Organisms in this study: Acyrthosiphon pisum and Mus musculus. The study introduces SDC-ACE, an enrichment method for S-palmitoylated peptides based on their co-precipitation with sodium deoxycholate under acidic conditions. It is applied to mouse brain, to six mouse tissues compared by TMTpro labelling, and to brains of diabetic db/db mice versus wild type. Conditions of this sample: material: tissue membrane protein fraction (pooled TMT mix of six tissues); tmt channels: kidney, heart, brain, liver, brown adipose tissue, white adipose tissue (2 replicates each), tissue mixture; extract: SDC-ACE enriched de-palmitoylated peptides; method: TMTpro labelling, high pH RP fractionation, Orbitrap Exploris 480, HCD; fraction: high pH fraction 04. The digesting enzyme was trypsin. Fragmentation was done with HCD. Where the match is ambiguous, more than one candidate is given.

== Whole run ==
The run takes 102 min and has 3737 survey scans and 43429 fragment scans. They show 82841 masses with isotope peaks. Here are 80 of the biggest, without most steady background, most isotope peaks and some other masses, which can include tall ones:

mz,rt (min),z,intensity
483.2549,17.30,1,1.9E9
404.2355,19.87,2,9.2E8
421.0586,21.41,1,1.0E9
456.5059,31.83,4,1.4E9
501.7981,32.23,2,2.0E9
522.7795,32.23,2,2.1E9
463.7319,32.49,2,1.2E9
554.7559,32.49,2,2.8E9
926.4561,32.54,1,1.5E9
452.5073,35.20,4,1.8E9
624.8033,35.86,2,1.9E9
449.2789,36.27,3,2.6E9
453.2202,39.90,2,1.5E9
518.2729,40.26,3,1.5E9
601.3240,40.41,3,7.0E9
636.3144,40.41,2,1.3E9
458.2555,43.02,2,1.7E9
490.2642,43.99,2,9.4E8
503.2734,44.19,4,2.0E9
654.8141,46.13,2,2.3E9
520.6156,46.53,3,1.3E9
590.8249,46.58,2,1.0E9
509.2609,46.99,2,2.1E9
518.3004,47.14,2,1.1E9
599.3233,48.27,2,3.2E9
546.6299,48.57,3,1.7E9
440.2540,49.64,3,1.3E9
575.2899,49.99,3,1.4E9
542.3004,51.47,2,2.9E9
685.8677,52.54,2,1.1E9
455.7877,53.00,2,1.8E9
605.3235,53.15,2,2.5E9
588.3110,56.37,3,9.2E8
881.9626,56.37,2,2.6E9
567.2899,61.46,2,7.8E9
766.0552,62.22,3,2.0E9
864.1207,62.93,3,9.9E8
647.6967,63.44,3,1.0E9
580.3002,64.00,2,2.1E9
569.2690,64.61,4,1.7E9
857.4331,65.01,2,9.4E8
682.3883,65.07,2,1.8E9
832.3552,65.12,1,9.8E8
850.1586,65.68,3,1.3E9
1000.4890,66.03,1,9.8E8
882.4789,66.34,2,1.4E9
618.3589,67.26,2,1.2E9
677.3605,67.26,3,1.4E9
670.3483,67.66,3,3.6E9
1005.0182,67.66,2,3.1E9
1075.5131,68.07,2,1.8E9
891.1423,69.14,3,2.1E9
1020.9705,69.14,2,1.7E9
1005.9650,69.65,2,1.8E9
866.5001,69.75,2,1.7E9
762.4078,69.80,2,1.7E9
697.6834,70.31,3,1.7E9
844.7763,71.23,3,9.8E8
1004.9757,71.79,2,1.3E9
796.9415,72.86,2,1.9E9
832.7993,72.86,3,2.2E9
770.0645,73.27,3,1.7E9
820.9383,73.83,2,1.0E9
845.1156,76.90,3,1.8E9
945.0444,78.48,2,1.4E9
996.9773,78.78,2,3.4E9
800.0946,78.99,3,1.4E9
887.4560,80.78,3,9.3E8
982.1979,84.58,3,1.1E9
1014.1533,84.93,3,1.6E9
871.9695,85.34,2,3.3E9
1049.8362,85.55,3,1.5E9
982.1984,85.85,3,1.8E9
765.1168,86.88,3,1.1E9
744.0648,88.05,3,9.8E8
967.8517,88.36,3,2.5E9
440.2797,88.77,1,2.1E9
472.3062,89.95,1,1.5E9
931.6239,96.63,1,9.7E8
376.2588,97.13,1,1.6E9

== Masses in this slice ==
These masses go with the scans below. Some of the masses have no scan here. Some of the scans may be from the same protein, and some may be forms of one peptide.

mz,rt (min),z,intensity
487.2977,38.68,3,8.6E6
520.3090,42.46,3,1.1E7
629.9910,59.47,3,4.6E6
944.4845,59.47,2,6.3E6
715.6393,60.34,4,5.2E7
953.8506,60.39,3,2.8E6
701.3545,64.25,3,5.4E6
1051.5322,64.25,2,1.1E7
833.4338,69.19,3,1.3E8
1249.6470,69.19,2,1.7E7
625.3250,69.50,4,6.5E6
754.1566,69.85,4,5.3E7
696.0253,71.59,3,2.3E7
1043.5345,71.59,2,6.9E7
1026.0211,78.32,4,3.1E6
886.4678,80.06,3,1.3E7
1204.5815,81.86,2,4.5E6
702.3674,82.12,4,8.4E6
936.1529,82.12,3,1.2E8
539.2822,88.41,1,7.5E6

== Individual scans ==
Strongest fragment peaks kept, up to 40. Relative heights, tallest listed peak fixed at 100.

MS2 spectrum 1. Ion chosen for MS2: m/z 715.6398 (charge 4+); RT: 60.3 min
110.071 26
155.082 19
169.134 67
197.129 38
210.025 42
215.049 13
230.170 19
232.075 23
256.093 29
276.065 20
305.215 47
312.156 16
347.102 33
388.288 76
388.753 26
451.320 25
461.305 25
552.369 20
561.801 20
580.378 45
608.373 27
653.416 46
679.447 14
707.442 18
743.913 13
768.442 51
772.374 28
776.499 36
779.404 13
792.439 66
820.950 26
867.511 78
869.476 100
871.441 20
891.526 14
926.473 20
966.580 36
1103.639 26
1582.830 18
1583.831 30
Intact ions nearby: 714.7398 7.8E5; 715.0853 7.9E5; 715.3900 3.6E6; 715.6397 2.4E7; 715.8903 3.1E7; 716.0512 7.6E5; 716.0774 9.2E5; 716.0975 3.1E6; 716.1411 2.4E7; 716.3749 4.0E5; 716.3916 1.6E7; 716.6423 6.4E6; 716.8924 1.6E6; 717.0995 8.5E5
Assignment: AC[Carbamidomethyl]DPVFK[TMTpro]PGPPTNAHVVDTTK[TMTpro]
Conf.: confident, 99%
Not ruled out: none close
From: Titin (Ttn, A2ASS6)
Peak annotations:
110.071 26 Imm-H
155.082 19 int. PG
169.134 67 int. PV-CO
197.129 38 int. PV
210.025 42 ?
215.049 13 ?
230.170 19 ?
232.075 23 b2
256.093 29 ?
276.065 20 int. C[Carbamidomethyl]D
305.215 47 whole tag
312.156 16 int. DPV
347.102 33 b3
388.288 76 ?
388.753 26 ?
451.320 25 y1
461.305 25 ?
552.369 20 y2
561.801 20 b7++
580.378 45 int. FK[TMTpro]
608.373 27 ?
653.416 46 y3
679.447 14 int. VFK[TMTpro]
707.442 18 ?
743.913 13 y11++
768.442 51 y4
772.374 28 ?
776.499 36 int. PVFK[TMTpro]
779.404 13 ?
792.439 66 y12++
820.950 26 y13++
867.511 78 y5
869.476 100 y14++
871.441 20 ?
891.526 14 ?
926.473 20 ?
966.580 36 y6
1103.639 26 y7
1582.830 18 ?
1583.831 30 ?

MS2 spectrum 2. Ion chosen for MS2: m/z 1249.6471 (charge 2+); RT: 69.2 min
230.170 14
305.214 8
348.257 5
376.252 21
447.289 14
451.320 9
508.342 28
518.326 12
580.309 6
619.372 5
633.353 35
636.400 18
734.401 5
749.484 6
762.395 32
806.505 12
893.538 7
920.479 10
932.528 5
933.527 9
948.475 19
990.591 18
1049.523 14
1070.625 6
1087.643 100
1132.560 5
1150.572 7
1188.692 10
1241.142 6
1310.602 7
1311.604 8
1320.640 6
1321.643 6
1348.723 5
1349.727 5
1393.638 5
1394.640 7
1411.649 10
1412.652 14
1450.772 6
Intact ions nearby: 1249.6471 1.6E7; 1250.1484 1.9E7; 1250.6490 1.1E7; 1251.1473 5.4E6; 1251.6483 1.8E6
Assignment: [TMTpro]-AAADEWTTC[Carbamidomethyl]TPPSGLQGK[TMTpro]
Conf.: confident, 99%
Not ruled out: none close
From: Titin (Ttn, A2ASS6)
Peak annotations:
230.170 14 ?
305.214 8 whole tag
348.257 5 a1
376.252 21 b1
447.289 14 b2
451.320 9 y1
508.342 28 y2
518.326 12 b3
580.309 6 int. PPSGLQ
619.372 5 y3-NH3
633.353 35 b4
636.400 18 y3
734.401 5 a5
749.484 6 y4
762.395 32 b5
806.505 12 y5
893.538 7 y6
920.479 10 a6
932.528 5 ?
933.527 9 ?
948.475 19 b6
990.591 18 y7
1049.523 14 b7
1070.625 6 y8-NH3
1087.643 100 y8
1132.560 5 b8-H2O
1150.572 7 b8
1188.692 10 y9
1241.142 6 p-NH3++
1310.602 7 b9
1311.604 8 b9 M+1
1320.640 6 ?
1321.643 6 ?
1348.723 5 y10
1349.727 5 y10 M+1
1393.638 5 b10-H2O
1394.640 7 b10-H2O M+1
1411.649 10 b10
1412.652 14 b10 M+1
1450.772 6 ?

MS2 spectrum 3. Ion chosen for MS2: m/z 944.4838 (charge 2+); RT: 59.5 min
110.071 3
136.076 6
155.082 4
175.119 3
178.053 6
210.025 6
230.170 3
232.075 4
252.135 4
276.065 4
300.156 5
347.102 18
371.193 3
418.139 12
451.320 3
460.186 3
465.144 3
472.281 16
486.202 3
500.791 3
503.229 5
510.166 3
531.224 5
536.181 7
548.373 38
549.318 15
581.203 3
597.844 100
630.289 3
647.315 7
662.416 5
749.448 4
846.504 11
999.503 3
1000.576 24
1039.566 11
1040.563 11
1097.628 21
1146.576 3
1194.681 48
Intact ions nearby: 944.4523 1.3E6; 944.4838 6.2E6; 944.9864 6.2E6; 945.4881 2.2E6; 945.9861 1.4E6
Assignment: AC[Carbamidomethyl]DALYPPGPPSNPK[TMTpro]
Conf.: confident, 99%
Not ruled out: none close
From: Titin (Ttn, A2ASS6)
Peak annotations:
110.071 3 ?
136.076 6 Imm-Y
155.082 4 int. PG
175.119 3 ?
178.053 6 ?
210.025 6 ?
230.170 3 ?
232.075 4 b2
252.135 4 int. PPG
276.065 4 int. C[Carbamidomethyl]D
300.156 5 int. DAL
347.102 18 b3
371.193 3 ?
418.139 12 b4
451.320 3 y1
460.186 3 int. C[Carbamidomethyl]DAL
465.144 3 ?
472.281 16 ?
486.202 3 ?
500.791 3 y7++
503.229 5 a5
510.166 3 ?
531.224 5 b5
536.181 7 ?
548.373 38 y2
549.318 15 y8++
581.203 3 ?
597.844 100 y9++
630.289 3 ?
647.315 7 ?
662.416 5 y3
749.448 4 y4
846.504 11 y5
999.503 3 ?
1000.576 24 y7
1039.566 11 ?
1040.563 11 ?
1097.628 21 y8
1146.576 3 ?
1194.681 48 y9

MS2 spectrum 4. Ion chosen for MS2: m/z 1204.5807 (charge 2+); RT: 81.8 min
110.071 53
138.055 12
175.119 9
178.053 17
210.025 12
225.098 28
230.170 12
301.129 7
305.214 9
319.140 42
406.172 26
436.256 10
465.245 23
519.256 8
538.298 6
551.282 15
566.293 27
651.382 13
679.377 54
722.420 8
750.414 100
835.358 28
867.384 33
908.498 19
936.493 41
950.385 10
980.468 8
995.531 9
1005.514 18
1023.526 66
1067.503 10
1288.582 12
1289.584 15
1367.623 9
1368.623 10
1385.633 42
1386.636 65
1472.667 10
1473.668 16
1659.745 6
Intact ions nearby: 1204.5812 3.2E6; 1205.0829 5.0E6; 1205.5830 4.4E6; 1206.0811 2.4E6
Assignment: [TMTpro]-C[Carbamidomethyl]TLAWSPPLQDGGSDISHY
Conf.: confident, 99%
Not ruled out: none close
From: Titin (Ttn, A2ASS6)
Peak annotations:
110.071 53 Imm-H
138.055 12 ?
175.119 9 ?
178.053 17 ?
210.025 12 ?
225.098 28 int. SH
230.170 12 ?
301.129 7 y2-H2O
305.214 9 whole tag
319.140 42 y2
406.172 26 y3
436.256 10 int. PPLQ
465.245 23 b1
519.256 8 y4
538.298 6 a2
551.282 15 int. PPLQD
566.293 27 b2
651.382 13 a3
679.377 54 b3
722.420 8 a4
750.414 100 b4
835.358 28 y8
867.384 33 ?
908.498 19 a5
936.493 41 b5
950.385 10 y9
980.468 8 ?
995.531 9 a6
1005.514 18 b6-H2O
1023.526 66 b6
1067.503 10 ?
1288.582 12 y12
1289.584 15 y12 M+1
1367.623 9 y13-H2O
1368.623 10 y13-H2O M+1
1385.633 42 y13
1386.636 65 y13 M+1
1472.667 10 y14
1473.668 16 y14 M+1
1659.745 6 ?

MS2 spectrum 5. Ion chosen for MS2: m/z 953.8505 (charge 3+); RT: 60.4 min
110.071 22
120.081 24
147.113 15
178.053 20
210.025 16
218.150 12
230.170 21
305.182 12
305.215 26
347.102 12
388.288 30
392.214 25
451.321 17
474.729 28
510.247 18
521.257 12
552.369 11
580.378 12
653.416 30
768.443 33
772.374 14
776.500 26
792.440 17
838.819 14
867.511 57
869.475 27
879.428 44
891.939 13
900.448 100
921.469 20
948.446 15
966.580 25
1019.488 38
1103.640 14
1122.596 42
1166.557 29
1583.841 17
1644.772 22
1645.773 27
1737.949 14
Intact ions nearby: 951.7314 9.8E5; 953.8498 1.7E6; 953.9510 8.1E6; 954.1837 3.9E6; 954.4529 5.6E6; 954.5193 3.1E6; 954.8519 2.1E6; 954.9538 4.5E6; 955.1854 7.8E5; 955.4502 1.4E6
Same neutral mass as scan 1, at another charge and at about the same time. Shared peaks include that scan's y2, y3, y4, y5, y6, y7, y12++ and y14++.
Assignment: AC[Carbamidomethyl]DPVFK[TMTpro]PGPPTNAHVVDTTK[TMTpro]
Conf.: confident, 99%
Not ruled out: none close
From: Titin (Ttn, A2ASS6)
Peak annotations:
110.071 22 Imm-H
120.081 24 Imm-F
147.113 15 ?
178.053 20 ?
210.025 16 ?
218.150 12 ?
230.170 21 ?
305.182 12 ?
305.215 26 whole tag
347.102 12 b3
388.288 30 ?
392.214 25 ?
451.321 17 y1
474.729 28 ?
510.247 18 ?
521.257 12 ?
552.369 11 y2
580.378 12 ?
653.416 30 y3
768.443 33 y4
772.374 14 ?
776.500 26 int. PVFK[TMTpro]
792.440 17 y12++
838.819 14 ?
867.511 57 y5
869.475 27 y14++
879.428 44 ?
891.939 13 ?
900.448 100 ?
921.469 20 ?
948.446 15 ?
966.580 25 y6
1019.488 38 ?
1103.640 14 y7
1122.596 42 b7
1166.557 29 ?
1583.841 17 ?
1644.772 22 ?
1645.773 27 ?
1737.949 14 y14

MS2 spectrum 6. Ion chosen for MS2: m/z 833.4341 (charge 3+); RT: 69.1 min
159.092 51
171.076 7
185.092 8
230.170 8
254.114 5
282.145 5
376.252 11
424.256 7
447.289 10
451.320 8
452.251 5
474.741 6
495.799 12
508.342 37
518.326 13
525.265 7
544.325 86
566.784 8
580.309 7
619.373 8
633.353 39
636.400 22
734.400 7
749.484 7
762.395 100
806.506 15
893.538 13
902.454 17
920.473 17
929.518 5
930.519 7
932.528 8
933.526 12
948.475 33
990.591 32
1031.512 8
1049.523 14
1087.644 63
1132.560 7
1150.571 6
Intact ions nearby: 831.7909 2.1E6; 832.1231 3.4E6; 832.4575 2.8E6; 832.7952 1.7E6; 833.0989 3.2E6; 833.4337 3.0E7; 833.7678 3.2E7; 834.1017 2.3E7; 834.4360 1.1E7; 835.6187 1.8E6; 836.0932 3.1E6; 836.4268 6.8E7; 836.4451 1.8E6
Same neutral mass as scan 2, in a different charge state and at about the same time. The peaks in common include scan 2's y1, y2, y3, y4, y5, y6, y7 and y8.
Assignment: [TMTpro]-AAADEWTTC[Carbamidomethyl]TPPSGLQGK[TMTpro]
Conf.: confident, 99%
Not ruled out: none close
From: Titin (Ttn, A2ASS6)
Peak annotations:
159.092 51 Imm-W
171.076 7 ?
185.092 8 int. PS
230.170 8 ?
254.114 5 ?
282.145 5 int. PPS
376.252 11 b1
424.256 7 ?
447.289 10 b2
451.320 8 y1
452.251 5 int. PPSGL
474.741 6 ?
495.799 12 y7++
508.342 37 y2
518.326 13 b3
525.265 7 ?
544.325 86 y8++
566.784 8 ?
580.309 7 int. PPSGLQ
619.373 8 y3-NH3
633.353 39 b4
636.400 22 y3
734.400 7 a5
749.484 7 y4
762.395 100 b5
806.506 15 y5
893.538 13 y6
902.454 17 ?
920.473 17 ?
929.518 5 ?
930.519 7 ?
932.528 8 ?
933.526 12 ?
948.475 33 b6
990.591 32 y7
1031.512 8 b7-H2O
1049.523 14 b7
1087.644 63 y8
1132.560 7 b8-H2O
1150.571 6 b8

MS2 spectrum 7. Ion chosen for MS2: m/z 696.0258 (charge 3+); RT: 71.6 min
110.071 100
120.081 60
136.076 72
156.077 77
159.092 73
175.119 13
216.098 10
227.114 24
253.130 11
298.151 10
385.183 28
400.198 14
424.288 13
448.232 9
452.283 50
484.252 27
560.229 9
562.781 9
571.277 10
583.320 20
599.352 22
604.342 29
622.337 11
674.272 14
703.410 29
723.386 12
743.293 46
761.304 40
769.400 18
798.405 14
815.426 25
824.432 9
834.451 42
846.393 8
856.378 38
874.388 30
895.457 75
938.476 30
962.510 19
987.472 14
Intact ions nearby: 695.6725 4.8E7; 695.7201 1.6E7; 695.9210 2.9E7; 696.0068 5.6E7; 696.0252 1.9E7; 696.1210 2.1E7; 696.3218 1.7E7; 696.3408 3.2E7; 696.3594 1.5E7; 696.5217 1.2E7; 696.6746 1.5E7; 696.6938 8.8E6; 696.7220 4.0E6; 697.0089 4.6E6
Assignment: [TMTpro]-DTTTTNWQMVSATVAR
Conf.: confident, 99%
Not ruled out: none close
From: Titin (Ttn, A2ASS6)
Peak annotations:
110.071 100 ?
120.081 60 ?
136.076 72 ?
156.077 77 ?
159.092 73 Imm-W
175.119 13 y1
216.098 10 ?
227.114 24 ?
253.130 11 ?
298.151 10 ?
385.183 28 ?
400.198 14 ?
424.288 13 ?
448.232 9 ?
452.283 50 ?
484.252 27 ?
560.229 9 int. NWQM
562.781 9 ?
571.277 10 ?
583.320 20 ?
599.352 22 ?
604.342 29 y6
622.337 11 b3
674.272 14 ?
703.410 29 y7
723.386 12 b4
743.293 46 ?
761.304 40 ?
769.400 18 ?
798.405 14 ?
815.426 25 ?
824.432 9 b5
834.451 42 y8
846.393 8 ?
856.378 38 ?
874.388 30 ?
895.457 75 ?
938.476 30 b6
962.510 19 y9
987.472 14 ?

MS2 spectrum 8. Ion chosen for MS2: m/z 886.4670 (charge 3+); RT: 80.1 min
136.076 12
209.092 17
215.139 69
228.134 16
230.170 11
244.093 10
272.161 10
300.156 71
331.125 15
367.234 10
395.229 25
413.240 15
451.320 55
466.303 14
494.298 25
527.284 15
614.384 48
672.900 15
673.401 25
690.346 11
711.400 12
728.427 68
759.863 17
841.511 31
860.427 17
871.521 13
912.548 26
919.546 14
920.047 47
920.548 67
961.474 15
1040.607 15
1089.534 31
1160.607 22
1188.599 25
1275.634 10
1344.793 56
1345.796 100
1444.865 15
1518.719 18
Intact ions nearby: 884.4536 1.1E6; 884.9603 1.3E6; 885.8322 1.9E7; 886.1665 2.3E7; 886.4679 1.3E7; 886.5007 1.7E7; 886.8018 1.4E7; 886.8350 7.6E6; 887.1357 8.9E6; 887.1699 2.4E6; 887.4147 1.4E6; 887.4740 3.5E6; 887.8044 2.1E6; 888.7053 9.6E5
Assignment: ETSRLSWTQVSNEVQALNYK[TMTpro]
Conf.: confident, 99%
Not ruled out: none close
From: Titin (Ttn, A2ASS6)
Peak annotations:
136.076 12 Imm-Y
209.092 17 ?
215.139 69 ?
228.134 16 ?
230.170 11 ?
244.093 10 ?
272.161 10 ?
300.156 71 ?
331.125 15 int. SNE
367.234 10 ?
395.229 25 ?
413.240 15 ?
451.320 55 y1
466.303 14 ?
494.298 25 ?
527.284 15 ?
614.384 48 y2
672.900 15 ?
673.401 25 ?
690.346 11 ?
711.400 12 y3-NH3
728.427 68 y3
759.863 17 b13++
841.511 31 y4
860.427 17 b7
871.521 13 ?
912.548 26 y5
919.546 14 ?
920.047 47 ?
920.548 67 ?
961.474 15 b8
1040.607 15 y6
1089.534 31 b9
1160.607 22 a10
1188.599 25 b10
1275.634 10 b11
1344.793 56 ?
1345.796 100 ?
1444.865 15 ?
1518.719 18 b13

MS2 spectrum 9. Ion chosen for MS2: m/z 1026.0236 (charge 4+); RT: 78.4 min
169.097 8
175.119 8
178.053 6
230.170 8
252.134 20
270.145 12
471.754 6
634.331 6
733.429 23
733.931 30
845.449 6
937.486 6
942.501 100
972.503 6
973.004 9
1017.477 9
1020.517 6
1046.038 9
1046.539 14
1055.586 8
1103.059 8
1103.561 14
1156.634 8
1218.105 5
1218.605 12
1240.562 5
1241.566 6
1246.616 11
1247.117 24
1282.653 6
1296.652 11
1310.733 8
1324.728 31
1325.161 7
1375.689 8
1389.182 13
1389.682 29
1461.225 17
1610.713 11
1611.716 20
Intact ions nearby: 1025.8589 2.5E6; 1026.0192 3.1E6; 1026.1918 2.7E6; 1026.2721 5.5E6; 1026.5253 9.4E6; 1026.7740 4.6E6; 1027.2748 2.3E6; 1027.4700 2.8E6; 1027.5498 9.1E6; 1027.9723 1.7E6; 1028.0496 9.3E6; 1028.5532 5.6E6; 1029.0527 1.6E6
Assignment: LK[TMTpro]ENTEYNFRIC[Carbamidomethyl]AFNTEGVGEPATIPGSVVAQER
Conf.: probable, 90%
Not ruled out: none close
From: Titin (Ttn, A2ASS6)
Peak annotations:
169.097 8 int. PA
175.119 8 y1
178.053 6 ?
230.170 8 ?
252.134 20 y4++
270.145 12 int. PAT
471.754 6 y9++
634.331 6 ?
733.429 23 ?
733.931 30 ?
845.449 6 y8
937.486 6 ?
942.501 100 y9
972.503 6 b13++
973.004 9 b13++ M+1
1017.477 9 ?
1020.517 6 ?
1046.038 9 b14++
1046.539 14 b14++ M+1
1055.586 8 y10
1103.059 8 b15++
1103.561 14 b15++ M+1
1156.634 8 y11
1218.105 5 b17++
1218.605 12 b17++ M+1
1240.562 5 ?
1241.566 6 ?
1246.616 11 b18++
1247.117 24 b18++ M+1
1282.653 6 ?
1296.652 11 ?
1310.733 8 ?
1324.728 31 y13
1325.161 7 ?
1375.689 8 ?
1389.182 13 b21++
1389.682 29 b21++ M+1
1461.225 17 ?
1610.713 11 ?
1611.716 20 ?

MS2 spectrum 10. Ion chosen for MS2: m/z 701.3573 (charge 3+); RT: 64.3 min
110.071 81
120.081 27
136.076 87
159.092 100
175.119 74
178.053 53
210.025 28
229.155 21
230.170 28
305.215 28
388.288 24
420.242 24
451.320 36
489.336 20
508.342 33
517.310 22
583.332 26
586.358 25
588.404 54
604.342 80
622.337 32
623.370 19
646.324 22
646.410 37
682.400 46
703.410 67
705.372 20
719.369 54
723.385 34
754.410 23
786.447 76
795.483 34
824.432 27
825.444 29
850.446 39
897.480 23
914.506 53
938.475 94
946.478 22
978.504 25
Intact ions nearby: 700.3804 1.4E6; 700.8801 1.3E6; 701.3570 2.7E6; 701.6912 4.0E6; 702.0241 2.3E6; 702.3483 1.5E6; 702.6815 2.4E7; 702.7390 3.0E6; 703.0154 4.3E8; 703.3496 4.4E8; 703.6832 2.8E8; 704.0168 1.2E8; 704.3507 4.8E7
Against scan 7, this peptide measures about 15.99 Da heavier. The peaks in common include that scan's b3, b4, b5, b6, y1, y6 and y7. Moved by the same mass: scan 7's y8 to 850.45, y9 to 978.50.
Assignment: [TMTpro]-DTTTTNWQM[Oxidation]VSATVAR
Conf.: confident, 99%
Not ruled out: none close
From: Titin (Ttn, A2ASS6)
Peak annotations:
110.071 81 ?
120.081 27 ?
136.076 87 ?
159.092 100 Imm-W
175.119 74 y1
178.053 53 ?
210.025 28 ?
229.155 21 ?
230.170 28 ?
305.215 28 whole tag
388.288 24 ?
420.242 24 b1
451.320 36 ?
489.336 20 ?
508.342 33 ?
517.310 22 y5
583.332 26 ?
586.358 25 ?
588.404 54 ?
604.342 80 y6
622.337 32 b3
623.370 19 ?
646.324 22 ?
646.410 37 ?
682.400 46 ?
703.410 67 y7
705.372 20 b4-H2O
719.369 54 ?
723.385 34 b4
754.410 23 ?
786.447 76 y8-CH4SO
795.483 34 ?
824.432 27 b5
825.444 29 ?
850.446 39 y8
897.480 23 ?
914.506 53 y9-CH4SO
938.475 94 b6
946.478 22 ?
978.504 25 y9

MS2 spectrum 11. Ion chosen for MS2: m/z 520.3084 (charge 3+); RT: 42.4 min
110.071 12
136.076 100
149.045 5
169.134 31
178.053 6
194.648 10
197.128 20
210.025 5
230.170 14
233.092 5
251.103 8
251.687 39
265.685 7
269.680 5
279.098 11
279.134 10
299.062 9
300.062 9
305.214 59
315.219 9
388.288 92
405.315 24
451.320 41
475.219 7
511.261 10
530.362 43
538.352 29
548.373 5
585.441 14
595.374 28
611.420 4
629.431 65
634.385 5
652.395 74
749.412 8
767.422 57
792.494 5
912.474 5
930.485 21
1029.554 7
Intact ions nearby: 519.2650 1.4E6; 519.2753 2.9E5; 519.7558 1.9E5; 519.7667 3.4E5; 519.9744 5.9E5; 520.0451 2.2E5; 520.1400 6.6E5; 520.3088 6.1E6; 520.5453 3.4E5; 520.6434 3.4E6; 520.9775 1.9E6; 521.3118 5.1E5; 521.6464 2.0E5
Assignment: K[TMTpro]PVYDGGSK[TMTpro]
Conf.: likely, 80%
Not ruled out: [TMTpro]-KPVYDGGSK[TMTpro] (unlikely, 20%)
From: Titin (Ttn, A2ASS6)
Peak annotations under the best match:
110.071 12 ?
136.076 100 Imm-Y
149.045 5 ?
169.134 31 int. PV-CO
178.053 6 ?
194.648 10 ?
197.128 20 int. PV
210.025 5 ?
230.170 14 ?
233.092 5 ?
251.103 8 int. YD-CO
251.687 39 ?
265.685 7 b2++
269.680 5 y2++
279.098 11 int. YD
279.134 10 ?
299.062 9 ?
300.062 9 ?
305.214 59 whole tag
315.219 9 b3++
388.288 92 ?
405.315 24 a1
451.320 41 y1
475.219 7 int. PVYD
511.261 10 ?
530.362 43 b2
538.352 29 y2
548.373 5 ?
585.441 14 ?
595.374 28 y3
611.420 4 b3-H2O
629.431 65 b3
634.385 5 y4-H2O
652.395 74 y4
749.412 8 y5-H2O
767.422 57 y5
792.494 5 b4
912.474 5 y6-H2O
930.485 21 y6
1029.554 7 y7

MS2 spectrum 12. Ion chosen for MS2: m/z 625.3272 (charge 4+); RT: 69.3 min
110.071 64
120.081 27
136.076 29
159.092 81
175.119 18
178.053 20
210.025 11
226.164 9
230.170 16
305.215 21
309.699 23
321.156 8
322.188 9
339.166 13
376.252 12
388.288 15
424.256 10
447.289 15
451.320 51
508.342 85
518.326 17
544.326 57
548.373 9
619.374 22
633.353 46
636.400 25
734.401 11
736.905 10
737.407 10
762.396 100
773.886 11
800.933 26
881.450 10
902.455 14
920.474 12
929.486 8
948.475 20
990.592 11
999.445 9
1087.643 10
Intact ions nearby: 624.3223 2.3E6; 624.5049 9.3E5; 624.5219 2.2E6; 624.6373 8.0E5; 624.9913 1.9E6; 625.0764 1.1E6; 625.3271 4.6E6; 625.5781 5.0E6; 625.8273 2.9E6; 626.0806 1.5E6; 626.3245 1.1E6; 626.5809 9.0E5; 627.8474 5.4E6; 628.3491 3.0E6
The same neutral mass as scan 2, in a different charge state and at about the same time. Recurring here: scan 2's b4, b5, b6, y1, y2, y3, y7 and y8.
Assignment: [TMTpro]-AAADEWTTC[Carbamidomethyl]TPPSGLQGK[TMTpro]
Conf.: confident, 99%
Not ruled out: none close
From: Titin (Ttn, A2ASS6)
Peak annotations:
110.071 64 ?
120.081 27 ?
136.076 29 ?
159.092 81 Imm-W
175.119 18 ?
178.053 20 ?
210.025 11 ?
226.164 9 y1++
230.170 16 ?
305.215 21 whole tag
309.699 23 ?
321.156 8 ?
322.188 9 ?
339.166 13 int. PPSG
376.252 12 b1
388.288 15 ?
424.256 10 ?
447.289 15 b2
451.320 51 y1
508.342 85 y2
518.326 17 b3
544.326 57 y8++
548.373 9 ?
619.374 22 y3-NH3
633.353 46 b4
636.400 25 y3
734.401 11 a5
736.905 10 ?
737.407 10 ?
762.396 100 b5
773.886 11 ?
800.933 26 ?
881.450 10 ?
902.455 14 ?
920.474 12 a6
929.486 8 ?
948.475 20 b6
990.592 11 y7
999.445 9 ?
1087.643 10 y8

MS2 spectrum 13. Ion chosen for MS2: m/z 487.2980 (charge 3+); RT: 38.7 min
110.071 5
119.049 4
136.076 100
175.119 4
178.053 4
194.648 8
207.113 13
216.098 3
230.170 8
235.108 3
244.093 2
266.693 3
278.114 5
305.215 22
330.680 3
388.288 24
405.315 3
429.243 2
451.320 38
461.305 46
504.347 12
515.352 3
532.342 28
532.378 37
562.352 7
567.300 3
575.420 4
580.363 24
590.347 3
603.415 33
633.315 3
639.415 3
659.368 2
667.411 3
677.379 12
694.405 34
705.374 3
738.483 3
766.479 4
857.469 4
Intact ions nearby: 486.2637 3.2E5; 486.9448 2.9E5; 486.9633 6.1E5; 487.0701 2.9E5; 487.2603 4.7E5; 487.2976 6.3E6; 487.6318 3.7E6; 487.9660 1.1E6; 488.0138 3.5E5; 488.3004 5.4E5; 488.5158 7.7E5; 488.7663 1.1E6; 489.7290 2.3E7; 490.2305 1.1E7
Assignment: VK[TMTpro]AYNEK[TMTpro]
Conf.: confident, 98%
Not ruled out: none close
From: Titin (Ttn, A2ASS6)
Peak annotations:
110.071 5 ?
119.049 4 ?
136.076 100 Imm-Y
175.119 4 ?
178.053 4 ?
194.648 8 ?
207.113 13 int. AY-CO
216.098 3 int. NE-CO
230.170 8 ?
235.108 3 int. AY
244.093 2 int. NE
266.693 3 b2++
278.114 5 int. YN
305.215 22 whole tag
330.680 3 ?
388.288 24 ?
405.315 3 ?
429.243 2 y4++
451.320 38 y1
461.305 46 ?
504.347 12 int. K[TMTpro]A
515.352 3 b2-NH3
532.342 28 ?
532.378 37 b2
562.352 7 y2-H2O
567.300 3 ?
575.420 4 a3
580.363 24 y2
590.347 3 ?
603.415 33 b3
633.315 3 ?
639.415 3 ?
659.368 2 ?
667.411 3 int. K[TMTpro]AY
677.379 12 y3-NH3
694.405 34 y3
705.374 3 ?
738.483 3 a4
766.479 4 b4
857.469 4 y4

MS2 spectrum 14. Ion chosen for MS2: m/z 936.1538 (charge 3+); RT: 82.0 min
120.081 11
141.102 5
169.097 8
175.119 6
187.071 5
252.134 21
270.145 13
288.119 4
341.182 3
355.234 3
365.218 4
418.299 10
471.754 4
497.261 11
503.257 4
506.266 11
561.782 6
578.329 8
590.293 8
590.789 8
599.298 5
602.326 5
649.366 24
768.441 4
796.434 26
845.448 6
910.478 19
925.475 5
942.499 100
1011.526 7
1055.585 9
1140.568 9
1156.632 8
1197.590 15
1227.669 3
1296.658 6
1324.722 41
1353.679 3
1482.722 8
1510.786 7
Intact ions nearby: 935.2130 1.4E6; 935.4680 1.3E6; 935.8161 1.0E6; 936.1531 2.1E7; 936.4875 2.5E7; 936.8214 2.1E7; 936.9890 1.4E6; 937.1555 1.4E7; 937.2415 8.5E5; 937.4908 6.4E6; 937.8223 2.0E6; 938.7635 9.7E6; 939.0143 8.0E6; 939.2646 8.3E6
Relative to scan 9, the neutral mass is about 1294.63 Da lighter. Shared peaks include scan 9's y1, y4++, y8, y9, y9++, y10, y11 and y13.
Assignment: [TMTpro]-IC[Carbamidomethyl]AFNTEGVGEPATIPGSVVAQER
Conf.: confident, 99%
Not ruled out: none close
From: Titin (Ttn, A2ASS6)
Peak annotations:
120.081 11 Imm-F
141.102 5 int. PA-CO
169.097 8 int. PA
175.119 6 y1
187.071 5 int. EG
252.134 21 y4++
270.145 13 int. PAT
288.119 4 int. TEG
341.182 3 int. PGSV
355.234 3 ?
365.218 4 ?
418.299 10 b1
471.754 4 y9++
497.261 11 ?
503.257 4 y4
506.266 11 ?
561.782 6 ?
578.329 8 b2
590.293 8 ?
590.789 8 ?
599.298 5 ?
602.326 5 y5
649.366 24 b3
768.441 4 a4
796.434 26 b4
845.448 6 y8
910.478 19 b5
925.475 5 y9-NH3
942.499 100 y9
1011.526 7 b6
1055.585 9 y10
1140.568 9 b7
1156.632 8 y11
1197.590 15 b8
1227.669 3 y12
1296.658 6 b9
1324.722 41 y13
1353.679 3 b10
1482.722 8 b11
1510.786 7 y15

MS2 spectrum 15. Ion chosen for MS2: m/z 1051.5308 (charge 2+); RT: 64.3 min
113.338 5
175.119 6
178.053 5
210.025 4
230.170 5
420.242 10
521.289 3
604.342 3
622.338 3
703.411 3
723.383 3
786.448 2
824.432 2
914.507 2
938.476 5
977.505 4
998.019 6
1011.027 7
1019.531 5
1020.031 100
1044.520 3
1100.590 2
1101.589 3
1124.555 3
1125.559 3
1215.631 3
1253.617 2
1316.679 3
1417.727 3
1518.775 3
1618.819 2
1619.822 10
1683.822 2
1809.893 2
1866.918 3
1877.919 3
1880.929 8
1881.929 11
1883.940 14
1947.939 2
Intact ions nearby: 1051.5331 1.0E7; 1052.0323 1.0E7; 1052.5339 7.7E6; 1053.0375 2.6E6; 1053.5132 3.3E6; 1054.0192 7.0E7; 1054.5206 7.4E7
The same neutral mass as scan 10, in a different charge state and at about the same time. Shared peaks include that scan's b1, b3, b4, b5, b6, y1, y6 and y7.
Assignment: [TMTpro]-DTTTTNWQM[Oxidation]VSATVAR
Conf.: probable, 90%
Not ruled out: none close
From: Titin (Ttn, A2ASS6)
Peak annotations:
113.338 5 ?
175.119 6 y1
178.053 5 ?
210.025 4 ?
230.170 5 ?
420.242 10 b1
521.289 3 b2
604.342 3 y6
622.338 3 b3
703.411 3 y7
723.383 3 b4
786.448 2 y8-CH4SO
824.432 2 b5
914.507 2 y9-CH4SO
938.476 5 b6
977.505 4 ?
998.019 6 ?
1011.027 7 ?
1019.531 5 p-CH4SO++
1020.031 100 ?
1044.520 3 ?
1100.590 2 y10-CH4SO
1101.589 3 y10-CH4SO M+1
1124.555 3 b7
1125.559 3 b7 M+1
1215.631 3 ?
1253.617 2 ?
1316.679 3 ?
1417.727 3 ?
1518.775 3 ?
1618.819 2 y15-CH4SO
1619.822 10 ?
1683.822 2 ?
1809.893 2 ?
1866.918 3 ?
1877.919 3 ?
1880.929 8 ?
1881.929 11 ?
1883.940 14 ?
1947.939 2 ?

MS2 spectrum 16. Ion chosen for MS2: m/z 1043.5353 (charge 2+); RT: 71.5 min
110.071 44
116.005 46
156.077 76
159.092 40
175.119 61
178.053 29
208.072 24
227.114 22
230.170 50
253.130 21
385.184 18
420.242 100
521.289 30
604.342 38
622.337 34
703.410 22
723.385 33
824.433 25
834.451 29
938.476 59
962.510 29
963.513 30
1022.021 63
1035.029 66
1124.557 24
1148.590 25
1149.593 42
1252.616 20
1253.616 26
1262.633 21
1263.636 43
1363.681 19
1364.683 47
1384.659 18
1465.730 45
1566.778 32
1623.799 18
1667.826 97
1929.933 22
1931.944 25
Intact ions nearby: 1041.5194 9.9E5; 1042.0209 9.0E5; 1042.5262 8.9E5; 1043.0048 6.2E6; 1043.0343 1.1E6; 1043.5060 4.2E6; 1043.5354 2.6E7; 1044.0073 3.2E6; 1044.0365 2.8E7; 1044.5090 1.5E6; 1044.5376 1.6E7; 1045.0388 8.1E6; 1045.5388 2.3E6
Same neutral mass as scan 7, at another charge and at about the same time. Shared peaks include scan 7's b4, b5, b6, y1, y6, y7, y8 and y9.
Assignment: [TMTpro]-DTTTTNWQMVSATVAR
Conf.: confident, 99%
Not ruled out: none close
From: Titin (Ttn, A2ASS6)
Peak annotations:
110.071 44 ?
116.005 46 ?
156.077 76 ?
159.092 40 Imm-W
175.119 61 y1
178.053 29 ?
208.072 24 ?
227.114 22 ?
230.170 50 ?
253.130 21 ?
385.184 18 ?
420.242 100 b1
521.289 30 b2
604.342 38 y6
622.337 34 b3
703.410 22 y7
723.385 33 b4
824.433 25 b5
834.451 29 y8
938.476 59 b6
962.510 29 y9
963.513 30 y9 M+1
1022.021 63 ?
1035.029 66 p-NH3++
1124.557 24 b7
1148.590 25 y10
1149.593 42 ?
1252.616 20 b8
1253.616 26 b8 M+1
1262.633 21 y11
1263.636 43 ?
1363.681 19 y12
1364.683 47 ?
1384.659 18 ?
1465.730 45 ?
1566.778 32 ?
1623.799 18 ?
1667.826 97 ?
1929.933 22 ?
1931.944 25 ?

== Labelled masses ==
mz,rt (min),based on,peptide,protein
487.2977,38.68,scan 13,VK[TMTpro]AYNEK[TMTpro],Ttn
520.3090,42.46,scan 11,K[TMTpro]PVYDGGSK[TMTpro] (site uncertain),Ttn
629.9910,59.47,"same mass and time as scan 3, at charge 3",AC[Carbamidomethyl]DALYPPGPPSNPK[TMTpro],Ttn
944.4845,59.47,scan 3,AC[Carbamidomethyl]DALYPPGPPSNPK[TMTpro],Ttn
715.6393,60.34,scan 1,AC[Carbamidomethyl]DPVFK[TMTpro]PGPPTNAHVVDTTK[TMTpro],Ttn
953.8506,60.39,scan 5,AC[Carbamidomethyl]DPVFK[TMTpro]PGPPTNAHVVDTTK[TMTpro],Ttn
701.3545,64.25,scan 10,[TMTpro]-DTTTTNWQM[Oxidation]VSATVAR,Ttn
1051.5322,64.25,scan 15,[TMTpro]-DTTTTNWQM[Oxidation]VSATVAR,Ttn
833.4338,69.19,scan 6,[TMTpro]-AAADEWTTC[Carbamidomethyl]TPPSGLQGK[TMTpro],Ttn
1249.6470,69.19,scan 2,[TMTpro]-AAADEWTTC[Carbamidomethyl]TPPSGLQGK[TMTpro],Ttn
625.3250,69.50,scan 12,[TMTpro]-AAADEWTTC[Carbamidomethyl]TPPSGLQGK[TMTpro],Ttn
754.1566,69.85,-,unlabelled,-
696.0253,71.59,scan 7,[TMTpro]-DTTTTNWQMVSATVAR,Ttn
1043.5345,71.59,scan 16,[TMTpro]-DTTTTNWQMVSATVAR,Ttn
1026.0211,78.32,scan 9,LK[TMTpro]ENTEYNFRIC[Carbamidomethyl]AFNTEGVGEPATIPGSVVAQER,Ttn
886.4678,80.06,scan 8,ETSRLSWTQVSNEVQALNYK[TMTpro],Ttn
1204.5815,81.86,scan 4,[TMTpro]-C[Carbamidomethyl]TLAWSPPLQDGGSDISHY,Ttn
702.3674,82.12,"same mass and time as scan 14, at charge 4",[TMTpro]-IC[Carbamidomethyl]AFNTEGVGEPATIPGSVVAQER,Ttn
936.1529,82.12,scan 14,[TMTpro]-IC[Carbamidomethyl]AFNTEGVGEPATIPGSVVAQER,Ttn
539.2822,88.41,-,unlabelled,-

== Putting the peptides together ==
- Scans 1, 2, 3, 4, 5, 6, 7, 8, 9, 10, 11, 12, 13, 14, 15 and 16: 10 peptides of Titin (Ttn, A2ASS6). These scans cover residues 25525-25543, 25702-25722, 26074-26080, 26235-26250, 26414-26422, 26632-26651, 26785-26799, 26833-26850 and 26857-26890 of its 35213 residues.